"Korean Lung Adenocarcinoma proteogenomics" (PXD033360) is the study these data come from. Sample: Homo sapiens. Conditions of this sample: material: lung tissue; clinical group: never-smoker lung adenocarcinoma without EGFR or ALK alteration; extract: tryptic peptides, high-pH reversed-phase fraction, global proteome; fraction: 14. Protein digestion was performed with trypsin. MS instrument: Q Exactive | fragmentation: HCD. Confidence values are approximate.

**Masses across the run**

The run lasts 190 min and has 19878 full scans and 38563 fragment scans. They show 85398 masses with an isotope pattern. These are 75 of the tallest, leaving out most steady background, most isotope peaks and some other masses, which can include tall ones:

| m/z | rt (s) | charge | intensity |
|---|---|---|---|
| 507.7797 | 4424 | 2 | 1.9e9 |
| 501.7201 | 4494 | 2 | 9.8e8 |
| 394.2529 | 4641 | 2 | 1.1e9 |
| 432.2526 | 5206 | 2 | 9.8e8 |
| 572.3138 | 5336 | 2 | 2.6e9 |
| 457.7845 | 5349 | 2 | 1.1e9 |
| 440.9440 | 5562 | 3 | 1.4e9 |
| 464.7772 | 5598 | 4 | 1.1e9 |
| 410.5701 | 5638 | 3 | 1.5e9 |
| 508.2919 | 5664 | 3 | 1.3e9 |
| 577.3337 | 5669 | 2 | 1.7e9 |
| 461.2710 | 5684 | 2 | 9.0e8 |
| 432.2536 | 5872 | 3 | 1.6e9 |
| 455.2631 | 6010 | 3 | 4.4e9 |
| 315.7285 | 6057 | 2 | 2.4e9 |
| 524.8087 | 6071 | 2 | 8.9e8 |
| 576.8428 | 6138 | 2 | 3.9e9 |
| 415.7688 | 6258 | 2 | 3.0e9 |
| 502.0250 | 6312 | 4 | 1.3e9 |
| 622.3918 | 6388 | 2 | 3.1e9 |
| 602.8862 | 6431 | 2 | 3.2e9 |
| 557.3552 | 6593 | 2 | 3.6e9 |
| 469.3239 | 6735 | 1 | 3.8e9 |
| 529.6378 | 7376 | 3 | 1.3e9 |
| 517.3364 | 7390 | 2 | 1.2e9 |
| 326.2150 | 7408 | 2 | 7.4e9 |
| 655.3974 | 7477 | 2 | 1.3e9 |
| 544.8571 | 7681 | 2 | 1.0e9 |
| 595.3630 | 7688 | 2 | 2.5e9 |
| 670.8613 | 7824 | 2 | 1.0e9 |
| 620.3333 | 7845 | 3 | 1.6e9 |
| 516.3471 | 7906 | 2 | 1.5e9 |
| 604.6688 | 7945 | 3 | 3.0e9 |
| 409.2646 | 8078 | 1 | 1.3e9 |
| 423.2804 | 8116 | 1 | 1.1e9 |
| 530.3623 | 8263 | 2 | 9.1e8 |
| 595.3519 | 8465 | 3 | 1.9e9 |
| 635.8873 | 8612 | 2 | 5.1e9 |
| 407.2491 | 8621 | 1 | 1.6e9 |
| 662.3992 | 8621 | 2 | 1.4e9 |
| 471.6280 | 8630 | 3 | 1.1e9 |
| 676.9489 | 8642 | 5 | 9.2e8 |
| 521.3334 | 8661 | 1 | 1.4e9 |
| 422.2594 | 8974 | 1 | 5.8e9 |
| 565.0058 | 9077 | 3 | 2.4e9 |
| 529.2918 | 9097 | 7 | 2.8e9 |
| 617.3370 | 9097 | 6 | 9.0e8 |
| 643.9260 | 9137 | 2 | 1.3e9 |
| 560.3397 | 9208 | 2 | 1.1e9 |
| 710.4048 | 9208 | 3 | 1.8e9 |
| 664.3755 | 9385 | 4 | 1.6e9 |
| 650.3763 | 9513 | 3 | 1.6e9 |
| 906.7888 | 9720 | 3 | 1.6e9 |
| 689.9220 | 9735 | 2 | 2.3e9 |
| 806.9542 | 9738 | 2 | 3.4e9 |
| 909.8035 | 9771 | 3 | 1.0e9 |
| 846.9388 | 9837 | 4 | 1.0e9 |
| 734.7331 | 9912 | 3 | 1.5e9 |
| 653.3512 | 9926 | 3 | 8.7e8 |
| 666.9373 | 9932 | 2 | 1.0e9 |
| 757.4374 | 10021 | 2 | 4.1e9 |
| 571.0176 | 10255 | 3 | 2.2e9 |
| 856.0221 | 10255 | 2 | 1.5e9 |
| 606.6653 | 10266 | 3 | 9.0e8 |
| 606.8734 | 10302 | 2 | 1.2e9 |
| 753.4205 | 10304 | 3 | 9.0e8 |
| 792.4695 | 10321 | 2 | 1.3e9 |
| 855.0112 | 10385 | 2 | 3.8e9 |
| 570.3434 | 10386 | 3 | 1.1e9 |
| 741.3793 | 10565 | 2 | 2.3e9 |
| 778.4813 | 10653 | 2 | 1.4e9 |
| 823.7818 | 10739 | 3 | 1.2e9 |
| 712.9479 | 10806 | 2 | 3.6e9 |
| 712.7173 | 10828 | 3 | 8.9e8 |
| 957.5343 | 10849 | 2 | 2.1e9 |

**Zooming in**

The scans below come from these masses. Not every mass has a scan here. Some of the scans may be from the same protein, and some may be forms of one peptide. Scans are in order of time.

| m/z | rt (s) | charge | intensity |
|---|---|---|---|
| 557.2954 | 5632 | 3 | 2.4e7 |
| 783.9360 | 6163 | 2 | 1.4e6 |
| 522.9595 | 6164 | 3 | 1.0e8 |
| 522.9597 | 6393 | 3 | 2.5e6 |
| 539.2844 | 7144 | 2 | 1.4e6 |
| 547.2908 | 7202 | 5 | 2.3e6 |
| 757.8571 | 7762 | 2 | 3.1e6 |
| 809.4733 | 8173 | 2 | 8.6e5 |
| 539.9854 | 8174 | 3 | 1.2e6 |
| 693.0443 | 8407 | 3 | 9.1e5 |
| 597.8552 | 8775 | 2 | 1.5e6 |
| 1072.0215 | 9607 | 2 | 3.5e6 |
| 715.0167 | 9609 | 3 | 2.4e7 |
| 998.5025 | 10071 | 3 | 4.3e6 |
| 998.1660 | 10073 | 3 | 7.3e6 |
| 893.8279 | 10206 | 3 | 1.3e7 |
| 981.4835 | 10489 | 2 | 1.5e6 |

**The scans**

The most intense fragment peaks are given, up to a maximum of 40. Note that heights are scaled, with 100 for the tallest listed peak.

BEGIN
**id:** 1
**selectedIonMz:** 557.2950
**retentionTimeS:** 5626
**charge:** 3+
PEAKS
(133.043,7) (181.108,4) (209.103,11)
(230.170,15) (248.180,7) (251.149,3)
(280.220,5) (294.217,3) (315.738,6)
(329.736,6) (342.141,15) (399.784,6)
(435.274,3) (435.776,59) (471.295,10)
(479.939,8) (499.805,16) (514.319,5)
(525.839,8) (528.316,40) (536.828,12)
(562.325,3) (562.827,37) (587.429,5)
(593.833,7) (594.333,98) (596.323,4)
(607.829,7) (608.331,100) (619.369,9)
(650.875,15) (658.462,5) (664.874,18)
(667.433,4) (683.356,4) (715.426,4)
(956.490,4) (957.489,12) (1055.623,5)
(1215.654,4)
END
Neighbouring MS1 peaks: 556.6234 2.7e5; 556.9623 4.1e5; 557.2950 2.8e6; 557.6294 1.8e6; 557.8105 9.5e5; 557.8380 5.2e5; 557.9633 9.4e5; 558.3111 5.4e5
Candidate peptides:
- (+229.16)-K(+229.16)APDAGGC(+57.02)LHAD - 0.99
Fragment annotation:
133.043 → immonium C(cam)
181.108 → int HA-CO
209.103 → int HA
230.170 → intact tag
251.149 → int LH
294.217 → b1++
329.736 → b2++
342.141 → y3
435.776 → b4++
471.295 → b5++
499.805 → b6++
528.316 → b7++
587.429 → b1
608.331 → b8++
658.462 → b2
664.874 → b9++
1055.623 → b7
1215.654 → b8

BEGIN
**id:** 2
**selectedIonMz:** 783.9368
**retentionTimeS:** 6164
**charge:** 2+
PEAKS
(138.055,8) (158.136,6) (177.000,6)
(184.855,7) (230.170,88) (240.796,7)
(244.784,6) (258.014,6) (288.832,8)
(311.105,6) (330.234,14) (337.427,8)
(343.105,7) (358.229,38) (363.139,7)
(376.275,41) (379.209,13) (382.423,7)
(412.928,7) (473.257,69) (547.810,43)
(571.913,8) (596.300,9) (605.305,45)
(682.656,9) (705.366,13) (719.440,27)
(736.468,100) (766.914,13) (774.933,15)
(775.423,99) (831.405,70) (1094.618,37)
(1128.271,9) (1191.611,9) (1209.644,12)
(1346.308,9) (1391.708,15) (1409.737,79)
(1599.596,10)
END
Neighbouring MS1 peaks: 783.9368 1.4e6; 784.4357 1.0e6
Candidate peptides:
- (+229.16)-QDGSVDFGRK(+229.16) - 0.90
Fragment annotation:
230.170 → intact tag
330.234 → a1
358.229 → b1
376.275 → y1
473.257 → b2
547.810 → y8++
596.300 → b9++
719.440 → y4-NH3
736.468 → y4
774.933 → precursor-H2O++
775.423 → precursor-NH3++
831.405 → b6
1094.618 → y8
1209.644 → y9

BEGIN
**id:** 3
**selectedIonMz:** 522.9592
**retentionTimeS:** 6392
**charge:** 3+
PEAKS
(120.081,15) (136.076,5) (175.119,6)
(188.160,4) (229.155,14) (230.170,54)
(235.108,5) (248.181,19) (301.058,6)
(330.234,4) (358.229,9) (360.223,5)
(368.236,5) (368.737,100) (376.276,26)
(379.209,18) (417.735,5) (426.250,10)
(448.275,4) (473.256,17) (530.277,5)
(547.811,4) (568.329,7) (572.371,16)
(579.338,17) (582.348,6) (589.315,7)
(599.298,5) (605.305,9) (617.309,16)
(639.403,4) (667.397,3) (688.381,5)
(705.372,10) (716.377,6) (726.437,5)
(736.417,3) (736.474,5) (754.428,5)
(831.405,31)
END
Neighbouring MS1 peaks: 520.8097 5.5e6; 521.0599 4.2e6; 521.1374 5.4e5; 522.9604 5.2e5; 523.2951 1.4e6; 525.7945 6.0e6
Same neutral mass as scan 2, in a different charge state, but 4 min later. Recurring here: scan 2's b1, b2, b6, y1 and y8++.
Candidate peptides:
- (+229.16)-QDGSVDFGRK(+229.16) - 0.99
Fragment annotation:
120.081 → immonium F
230.170 → intact tag
330.234 → a1
358.229 → b1
360.223 → y4-NH3++
368.737 → y4++
376.276 → y1
417.735 → y5-NH3++
426.250 → y5++
473.256 → b2
530.277 → b3
547.811 → y8++
572.371 → y3-NH3
589.315 → a4
599.298 → b4-H2O
617.309 → b4
688.381 → a5
716.377 → b5
831.405 → b6

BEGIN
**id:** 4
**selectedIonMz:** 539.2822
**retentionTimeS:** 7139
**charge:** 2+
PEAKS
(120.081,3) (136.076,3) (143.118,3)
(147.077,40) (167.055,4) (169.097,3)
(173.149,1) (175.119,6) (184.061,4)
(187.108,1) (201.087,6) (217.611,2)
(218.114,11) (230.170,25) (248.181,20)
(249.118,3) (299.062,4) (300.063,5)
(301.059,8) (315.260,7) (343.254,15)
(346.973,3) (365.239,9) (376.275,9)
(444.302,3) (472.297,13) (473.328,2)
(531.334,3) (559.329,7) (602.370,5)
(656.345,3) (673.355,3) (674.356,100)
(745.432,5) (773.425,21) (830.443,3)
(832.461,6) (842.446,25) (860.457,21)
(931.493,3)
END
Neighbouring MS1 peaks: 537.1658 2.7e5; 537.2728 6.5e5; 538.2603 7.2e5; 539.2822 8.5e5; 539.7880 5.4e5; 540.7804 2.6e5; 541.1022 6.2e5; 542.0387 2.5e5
Candidate peptides:
- (+229.16)-LESDVSAQ - 0.99
Fragment annotation:
147.077 → y1
169.097 → int VS-H2O
187.108 → int VS
201.087 → y2-NH3
218.114 → y2
230.170 → intact tag
315.260 → a1
343.254 → b1
444.302 → a2
472.297 → b2
531.334 → a3
559.329 → b3
656.345 → b4-H2O
674.356 → b4
745.432 → a5
773.425 → b5
832.461 → a6
842.446 → b6-H2O
860.457 → b6
931.493 → b7

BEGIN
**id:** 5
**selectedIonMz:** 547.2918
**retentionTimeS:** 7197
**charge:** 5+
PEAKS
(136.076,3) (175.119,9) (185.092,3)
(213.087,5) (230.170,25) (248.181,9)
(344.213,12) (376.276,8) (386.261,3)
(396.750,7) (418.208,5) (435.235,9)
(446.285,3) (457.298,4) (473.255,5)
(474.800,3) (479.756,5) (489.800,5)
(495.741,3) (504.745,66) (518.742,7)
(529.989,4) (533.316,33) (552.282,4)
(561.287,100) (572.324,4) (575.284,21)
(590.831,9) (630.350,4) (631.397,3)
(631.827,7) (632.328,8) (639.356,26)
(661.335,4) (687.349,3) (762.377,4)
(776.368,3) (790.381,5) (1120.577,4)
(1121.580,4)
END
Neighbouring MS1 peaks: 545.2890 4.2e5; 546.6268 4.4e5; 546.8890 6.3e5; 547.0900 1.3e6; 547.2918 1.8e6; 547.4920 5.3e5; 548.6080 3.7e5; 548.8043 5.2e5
Candidate peptides:
- (+229.16)-GGETSEM(+15.99)YLIQPDSSVK(+229.16)PYR selected as M+1 - 0.90
Fragment annotation:
136.076 → immonium Y
175.119 → y1
230.170 → intact tag
344.213 → b2
396.750 → y4++
418.208 → y3-NH3
435.235 → y3
446.285 → y5++
473.255 → b3
489.800 → y6++
533.316 → y7++
590.831 → y8++
630.350 → y9-H2O++
631.397 → int SSVK(+229.16)
639.356 → y9++
661.335 → b5
790.381 → b6

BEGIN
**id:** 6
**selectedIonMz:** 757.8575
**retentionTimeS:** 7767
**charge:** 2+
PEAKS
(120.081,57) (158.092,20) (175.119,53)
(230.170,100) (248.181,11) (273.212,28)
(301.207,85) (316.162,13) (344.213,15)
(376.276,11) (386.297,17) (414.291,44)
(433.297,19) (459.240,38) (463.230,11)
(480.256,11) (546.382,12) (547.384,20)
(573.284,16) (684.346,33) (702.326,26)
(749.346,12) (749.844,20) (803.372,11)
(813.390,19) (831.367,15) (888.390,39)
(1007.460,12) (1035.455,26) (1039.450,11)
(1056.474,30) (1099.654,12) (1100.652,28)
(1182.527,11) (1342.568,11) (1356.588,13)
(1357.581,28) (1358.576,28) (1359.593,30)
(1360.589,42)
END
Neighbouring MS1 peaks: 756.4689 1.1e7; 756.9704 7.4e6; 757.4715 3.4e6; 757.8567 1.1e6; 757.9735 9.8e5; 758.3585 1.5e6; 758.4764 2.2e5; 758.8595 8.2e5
Candidate peptides:
- (+229.16)-NDNEEGFFSAR - 0.99
Fragment annotation:
120.081 → immonium F
158.092 → y1-NH3
175.119 → y1
230.170 → intact tag
316.162 → y3-NH3
344.213 → b1
459.240 → b2
463.230 → y4-NH3
480.256 → y4
573.284 → b3
684.346 → y6
702.326 → b4
749.346 → precursor-NH3++
749.844 → precursor-NH3++ M+1
803.372 → a5
813.390 → y7
831.367 → b5
888.390 → b6
1007.460 → a7
1035.455 → b7
1039.450 → y9-NH3
1056.474 → y9
1182.527 → b8

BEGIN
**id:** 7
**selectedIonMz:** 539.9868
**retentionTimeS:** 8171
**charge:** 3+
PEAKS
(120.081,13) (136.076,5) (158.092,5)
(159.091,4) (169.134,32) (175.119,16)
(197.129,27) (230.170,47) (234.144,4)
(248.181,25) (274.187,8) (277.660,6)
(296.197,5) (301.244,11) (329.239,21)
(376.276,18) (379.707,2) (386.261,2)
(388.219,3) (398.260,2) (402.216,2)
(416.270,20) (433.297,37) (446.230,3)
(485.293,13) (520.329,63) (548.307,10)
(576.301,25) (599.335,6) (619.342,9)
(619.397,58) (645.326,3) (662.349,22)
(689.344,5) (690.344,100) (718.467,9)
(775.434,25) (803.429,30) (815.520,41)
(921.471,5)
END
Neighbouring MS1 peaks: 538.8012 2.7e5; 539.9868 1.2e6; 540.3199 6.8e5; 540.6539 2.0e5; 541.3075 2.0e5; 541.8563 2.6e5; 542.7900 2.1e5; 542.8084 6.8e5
Candidate peptides:
- (+229.16)-VSC(+57.02)NIPVVSGK(+229.16) - 0.99
Fragment annotation:
169.134 → int PV-CO
197.129 → int PV
230.170 → intact tag
296.197 → int PVV
301.244 → a1
329.239 → b1
376.276 → y1
398.260 → b2-H2O
416.270 → b2
433.297 → y2
520.329 → y3
548.307 → a3
576.301 → b3
619.397 → y4
662.349 → a4
690.344 → b4
718.467 → y5
775.434 → a5
803.429 → b5
815.520 → y6

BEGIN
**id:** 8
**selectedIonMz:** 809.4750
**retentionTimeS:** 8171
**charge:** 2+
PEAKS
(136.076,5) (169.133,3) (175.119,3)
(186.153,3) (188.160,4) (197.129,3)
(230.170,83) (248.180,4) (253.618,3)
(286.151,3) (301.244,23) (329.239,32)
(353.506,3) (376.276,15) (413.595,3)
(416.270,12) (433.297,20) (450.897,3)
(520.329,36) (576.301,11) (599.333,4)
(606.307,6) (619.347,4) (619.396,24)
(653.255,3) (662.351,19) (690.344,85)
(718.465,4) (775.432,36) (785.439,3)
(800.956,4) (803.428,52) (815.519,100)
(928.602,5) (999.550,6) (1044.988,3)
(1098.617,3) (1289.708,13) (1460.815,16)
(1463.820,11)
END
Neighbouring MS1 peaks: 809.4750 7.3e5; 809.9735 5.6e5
Same neutral mass as scan 7, at another charge and at about the same time. Shared peaks include that scan's b4, b5, y1, y2, y3, y4, y5 and y6.
Candidate peptides:
- (+229.16)-VSC(+57.02)NIPVVSGK(+229.16) - 0.99
Fragment annotation:
169.133 → int PV-CO
197.129 → int PV
230.170 → intact tag
301.244 → a1
329.239 → b1
376.276 → y1
416.270 → b2
433.297 → y2
520.329 → y3
576.301 → b3
619.396 → y4
662.351 → a4
690.344 → b4
718.465 → y5
775.432 → a5
800.956 → precursor-NH3++
803.428 → b5
815.519 → y6
928.602 → y7
999.550 → b7
1098.617 → b8
1289.708 → y10

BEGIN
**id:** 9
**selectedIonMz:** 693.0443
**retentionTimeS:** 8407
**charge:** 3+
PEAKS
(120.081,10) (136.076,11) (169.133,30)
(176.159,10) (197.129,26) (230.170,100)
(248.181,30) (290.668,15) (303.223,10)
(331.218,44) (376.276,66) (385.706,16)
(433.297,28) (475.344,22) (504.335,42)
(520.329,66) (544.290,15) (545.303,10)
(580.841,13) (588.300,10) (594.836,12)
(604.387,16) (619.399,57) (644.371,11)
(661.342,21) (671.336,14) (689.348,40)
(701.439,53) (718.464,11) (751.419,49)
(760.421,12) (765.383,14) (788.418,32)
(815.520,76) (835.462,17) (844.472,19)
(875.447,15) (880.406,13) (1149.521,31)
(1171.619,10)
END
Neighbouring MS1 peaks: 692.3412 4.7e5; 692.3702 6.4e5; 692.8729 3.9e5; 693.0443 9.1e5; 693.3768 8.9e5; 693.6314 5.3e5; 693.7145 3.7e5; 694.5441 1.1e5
Relative to scan 7, the neutral mass is about 459.17 Da heavier. Recurring here: that scan's y1, y2, y3, y4, y5 and y6. Moved by the same mass: scan 7's b1 to 788.418 (b5 here), b2 to 875.447 (b6 here), b4 to 1149.521 (b8 here).
Candidate peptides:
- (+229.16)-TPC(+57.02)TVSC(+57.02)NIPVVSGK(+229.16) - 0.99
Fragment annotation:
169.133 → int PV-CO
197.129 → int PV
230.170 → intact tag
303.223 → a1
331.218 → b1
376.276 → y1
433.297 → y2
520.329 → y3
588.300 → b3
619.399 → y4
671.336 → b4-H2O
689.348 → b4
701.439 → y5-NH3
718.464 → y5
760.421 → a5
788.418 → b5
815.520 → y6
875.447 → b6
1149.521 → b8

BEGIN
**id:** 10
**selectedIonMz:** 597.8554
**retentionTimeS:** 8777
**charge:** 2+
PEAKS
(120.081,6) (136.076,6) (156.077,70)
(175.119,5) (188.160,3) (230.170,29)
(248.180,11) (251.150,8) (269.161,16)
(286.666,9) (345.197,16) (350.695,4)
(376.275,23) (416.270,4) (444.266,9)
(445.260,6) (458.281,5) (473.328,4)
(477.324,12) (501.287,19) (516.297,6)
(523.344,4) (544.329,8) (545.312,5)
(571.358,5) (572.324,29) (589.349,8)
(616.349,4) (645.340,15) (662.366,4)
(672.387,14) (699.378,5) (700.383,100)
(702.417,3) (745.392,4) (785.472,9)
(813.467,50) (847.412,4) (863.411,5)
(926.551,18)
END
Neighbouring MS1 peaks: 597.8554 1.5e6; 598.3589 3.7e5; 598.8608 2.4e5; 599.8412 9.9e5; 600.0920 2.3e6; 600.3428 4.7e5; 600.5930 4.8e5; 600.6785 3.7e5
Candidate peptides:
- (+229.16)-DVGAQILLH - 0.99
Fragment annotation:
156.077 → y1
230.170 → intact tag
251.150 → y2-H2O
269.161 → y2
345.197 → b1
416.270 → a2
444.266 → b2
501.287 → b3
544.329 → a4
572.324 → b4
672.387 → a5
700.383 → b5
785.472 → a6
813.467 → b6
926.551 → b7

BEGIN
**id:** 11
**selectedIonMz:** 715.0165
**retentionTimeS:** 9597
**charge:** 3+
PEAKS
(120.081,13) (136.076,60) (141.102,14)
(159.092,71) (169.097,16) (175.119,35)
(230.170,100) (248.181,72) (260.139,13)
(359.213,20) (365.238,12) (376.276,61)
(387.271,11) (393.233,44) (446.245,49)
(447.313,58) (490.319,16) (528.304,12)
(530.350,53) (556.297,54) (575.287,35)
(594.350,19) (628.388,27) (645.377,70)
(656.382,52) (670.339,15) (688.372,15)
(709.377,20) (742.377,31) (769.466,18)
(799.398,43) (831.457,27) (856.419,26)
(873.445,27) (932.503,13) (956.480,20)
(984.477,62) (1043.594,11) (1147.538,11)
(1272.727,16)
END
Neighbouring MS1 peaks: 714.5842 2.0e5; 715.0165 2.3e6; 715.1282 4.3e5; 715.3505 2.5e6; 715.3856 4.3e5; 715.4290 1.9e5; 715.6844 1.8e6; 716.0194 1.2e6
Candidate peptides:
- (+229.16)-YYWGGQYTWDM(+15.99)AK(+229.16) - 0.99
Fragment annotation:
136.076 → immonium Y
159.092 → immonium W
230.170 → intact tag
365.238 → a1
376.276 → y1
393.233 → b1
447.313 → y2
528.304 → a2
530.350 → y3-CH4SO
556.297 → b2
594.350 → y3
645.377 → y4-CH4SO
709.377 → y4
742.377 → b3
799.398 → b4
831.457 → y5-CH4SO
856.419 → b5
932.503 → y6-CH4SO
956.480 → a6
984.477 → b6
1147.538 → b7

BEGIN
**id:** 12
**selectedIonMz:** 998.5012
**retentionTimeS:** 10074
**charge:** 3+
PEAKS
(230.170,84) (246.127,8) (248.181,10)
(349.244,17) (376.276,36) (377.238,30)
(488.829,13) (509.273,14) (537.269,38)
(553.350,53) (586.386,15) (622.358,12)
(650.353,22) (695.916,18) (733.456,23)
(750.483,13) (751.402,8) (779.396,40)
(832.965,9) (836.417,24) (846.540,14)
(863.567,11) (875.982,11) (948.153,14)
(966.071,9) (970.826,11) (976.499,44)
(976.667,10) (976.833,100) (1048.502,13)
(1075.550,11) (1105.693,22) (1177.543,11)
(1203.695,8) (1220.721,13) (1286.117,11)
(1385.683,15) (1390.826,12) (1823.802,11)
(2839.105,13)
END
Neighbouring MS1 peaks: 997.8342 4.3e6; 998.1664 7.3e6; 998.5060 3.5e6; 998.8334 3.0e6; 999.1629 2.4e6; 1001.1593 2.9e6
Candidate peptides:
- (+229.16)-FC(+57.02)LEGM(+15.99)EESGSEGLDELIFARK(+229.16) selected as M+2 - 0.99
Fragment annotation:
230.170 → intact tag
349.244 → a1
376.276 → y1
377.238 → b1
488.829 → y6++
509.273 → a2
537.269 → b2
553.350 → y7++
586.386 → y3-NH3
622.358 → a3
650.353 → b3
695.916 → y10++
733.456 → y4-NH3
750.483 → y4
751.402 → a4
779.396 → b4
836.417 → b5
846.540 → y5-NH3
863.567 → y5
875.982 → y14++
976.499 → precursor-CH4SO+++
976.833 → precursor-CH4SO+++ M+1
1048.502 → b7-CH4SO
1105.693 → y7
1177.543 → b8-CH4SO
1203.695 → y8-NH3
1220.721 → y8
1390.826 → y10

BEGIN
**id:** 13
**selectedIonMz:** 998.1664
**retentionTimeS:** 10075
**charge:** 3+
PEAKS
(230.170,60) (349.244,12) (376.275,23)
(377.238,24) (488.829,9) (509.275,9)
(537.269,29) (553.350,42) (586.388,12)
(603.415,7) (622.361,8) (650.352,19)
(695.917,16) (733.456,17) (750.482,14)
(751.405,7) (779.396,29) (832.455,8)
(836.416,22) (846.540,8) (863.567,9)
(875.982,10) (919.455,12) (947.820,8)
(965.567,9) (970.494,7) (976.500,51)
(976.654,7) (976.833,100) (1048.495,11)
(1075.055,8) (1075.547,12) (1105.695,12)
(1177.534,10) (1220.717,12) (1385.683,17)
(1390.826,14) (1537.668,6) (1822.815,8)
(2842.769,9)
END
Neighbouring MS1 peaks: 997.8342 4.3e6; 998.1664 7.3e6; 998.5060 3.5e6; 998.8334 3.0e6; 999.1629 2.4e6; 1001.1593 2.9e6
Candidate peptides:
- (+229.16)-FC(+57.02)LEGM(+15.99)EESGSEGLDELIFARK(+229.16) selected as M+1 - 0.99
Fragment annotation:
230.170 → intact tag
349.244 → a1
376.275 → y1
377.238 → b1
488.829 → y6++
509.275 → a2
537.269 → b2
553.350 → y7++
586.388 → y3-NH3
603.415 → y3
622.361 → a3
650.352 → b3
695.917 → y10++
733.456 → y4-NH3
750.482 → y4
751.405 → a4
779.396 → b4
836.416 → b5
846.540 → y5-NH3
863.567 → y5
875.982 → y14++
919.455 → b6-CH4SO
976.500 → precursor-CH4SO+++
976.654 → y6
976.833 → precursor-CH4SO+++ M+1
1048.495 → b7-CH4SO
1105.695 → y7
1177.534 → b8-CH4SO
1220.717 → y8
1390.826 → y10
1537.668 → b12-CH4SO

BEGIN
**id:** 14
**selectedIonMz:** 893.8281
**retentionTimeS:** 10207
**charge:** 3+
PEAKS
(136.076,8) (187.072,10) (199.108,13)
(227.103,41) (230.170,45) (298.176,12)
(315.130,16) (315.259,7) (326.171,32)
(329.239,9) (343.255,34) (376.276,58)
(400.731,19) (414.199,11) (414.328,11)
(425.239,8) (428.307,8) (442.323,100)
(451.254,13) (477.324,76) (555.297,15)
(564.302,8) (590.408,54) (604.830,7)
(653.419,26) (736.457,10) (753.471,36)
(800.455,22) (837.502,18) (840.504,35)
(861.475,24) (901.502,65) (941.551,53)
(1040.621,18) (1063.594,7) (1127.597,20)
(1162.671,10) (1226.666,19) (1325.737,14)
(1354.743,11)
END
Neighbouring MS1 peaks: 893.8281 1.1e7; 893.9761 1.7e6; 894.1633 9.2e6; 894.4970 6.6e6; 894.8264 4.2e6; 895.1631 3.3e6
Candidate peptides:
- (+229.16)-LVPNM(+15.99)TPEVVGEQVTSYLTK(+229.16) - 0.99
Fragment annotation:
136.076 → immonium Y
187.072 → int GE
199.108 → int TP
227.103 → int PE
230.170 → intact tag
315.130 → int GEQ
315.259 → a1
326.171 → int PEV
343.255 → b1
376.276 → y1
414.199 → int VGEQ
414.328 → a2
425.239 → int PEVV
442.323 → b2
477.324 → y2
590.408 → y3
653.419 → b4
736.457 → b5-CH4SO
753.471 → y4
800.455 → b5
837.502 → b6-CH4SO
840.504 → y5
901.502 → b6
941.551 → y6
1040.621 → y7
1063.594 → b8-CH4SO
1127.597 → b8
1162.671 → b9-CH4SO
1226.666 → b9
1325.737 → b10
1354.743 → y10

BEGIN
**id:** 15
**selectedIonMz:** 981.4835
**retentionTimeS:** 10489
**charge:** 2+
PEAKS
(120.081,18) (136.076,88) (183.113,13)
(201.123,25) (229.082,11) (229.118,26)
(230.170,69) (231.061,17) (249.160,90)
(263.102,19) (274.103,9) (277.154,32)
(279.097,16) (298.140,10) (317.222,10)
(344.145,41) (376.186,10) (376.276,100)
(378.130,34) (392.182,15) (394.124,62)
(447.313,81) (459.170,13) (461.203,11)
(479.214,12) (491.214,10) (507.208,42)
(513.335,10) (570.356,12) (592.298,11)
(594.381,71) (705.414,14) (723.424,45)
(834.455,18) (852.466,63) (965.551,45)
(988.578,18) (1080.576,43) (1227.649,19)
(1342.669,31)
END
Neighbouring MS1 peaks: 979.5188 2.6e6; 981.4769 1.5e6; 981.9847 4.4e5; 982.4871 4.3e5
Candidate peptides:
- LYDDIDFDIEEFAK(+229.16) - 0.99
Fragment annotation:
120.081 → immonium F
136.076 → immonium Y
201.123 → int DI-CO
229.118 → int DI
230.170 → intact tag
231.061 → int DD
249.160 → a2
263.102 → int DF
277.154 → b2
279.097 → int YD
344.145 → int DDI
376.186 → int IDF
376.276 → y1
378.130 → int DFD
392.182 → b3
394.124 → int YDD
447.313 → y2
459.170 → int DDID
479.214 → a4
491.214 → int DIDF
507.208 → b4
594.381 → y3
705.414 → y4-H2O
723.424 → y4
834.455 → y5-H2O
852.466 → y5
965.551 → y6
1080.576 → y7
1227.649 → y8
1342.669 → y9

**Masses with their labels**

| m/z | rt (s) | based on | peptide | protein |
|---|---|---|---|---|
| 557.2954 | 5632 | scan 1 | (+229.16)-K(+229.16)APDAGGC(+57.02)LHAD | FGB |
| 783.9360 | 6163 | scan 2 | (+229.16)-QDGSVDFGRK(+229.16) | FGB |
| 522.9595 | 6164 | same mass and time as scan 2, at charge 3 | (+229.16)-QDGSVDFGRK(+229.16) | FGB |
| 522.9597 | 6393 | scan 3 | (+229.16)-QDGSVDFGRK(+229.16) | FGB |
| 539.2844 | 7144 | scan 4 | (+229.16)-LESDVSAQ | FGB |
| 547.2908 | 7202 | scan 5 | (+229.16)-GGETSEM(+15.99)YLIQPDSSVK(+229.16)PYR selected as M+1 | FGB |
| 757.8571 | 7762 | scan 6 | (+229.16)-NDNEEGFFSAR | FGB |
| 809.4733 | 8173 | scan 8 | (+229.16)-VSC(+57.02)NIPVVSGK(+229.16) | FGB |
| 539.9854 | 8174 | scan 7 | (+229.16)-VSC(+57.02)NIPVVSGK(+229.16) | FGB |
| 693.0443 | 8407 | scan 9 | (+229.16)-TPC(+57.02)TVSC(+57.02)NIPVVSGK(+229.16) | FGB |
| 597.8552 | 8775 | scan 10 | (+229.16)-DVGAQILLH | CNDP2 |
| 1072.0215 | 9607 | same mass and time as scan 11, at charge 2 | (+229.16)-YYWGGQYTWDM(+15.99)AK(+229.16) | FGB |
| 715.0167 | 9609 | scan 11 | (+229.16)-YYWGGQYTWDM(+15.99)AK(+229.16) | FGB |
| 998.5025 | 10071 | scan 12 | (+229.16)-FC(+57.02)LEGM(+15.99)EESGSEGLDELIFARK(+229.16) selected as M+2 | CNDP2 |
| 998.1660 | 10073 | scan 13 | (+229.16)-FC(+57.02)LEGM(+15.99)EESGSEGLDELIFARK(+229.16) selected as M+1 | CNDP2 |
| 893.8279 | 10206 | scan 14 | (+229.16)-LVPNM(+15.99)TPEVVGEQVTSYLTK(+229.16) | CNDP2 |
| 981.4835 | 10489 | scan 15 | LYDDIDFDIEEFAK(+229.16) | CNDP2 |

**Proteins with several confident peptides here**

- Scans 1, 2, 3, 4, 5, 6, 7, 8, 9 and 11: 8 peptides of Fibrinogen beta chain (FGB, P02675). These scans cover residues 34-44, 88-99, 212-219, 225-239, 248-267, 286-295 and 446-458 of its 491 residues.
- Scans 10, 12, 13, 14 and 15: 4 peptides of Cytosolic non-specific dipeptidase (CNDP2, Q96KP4). These scans cover residues 160-181, 276-298 and 344-363 of its 475 residues.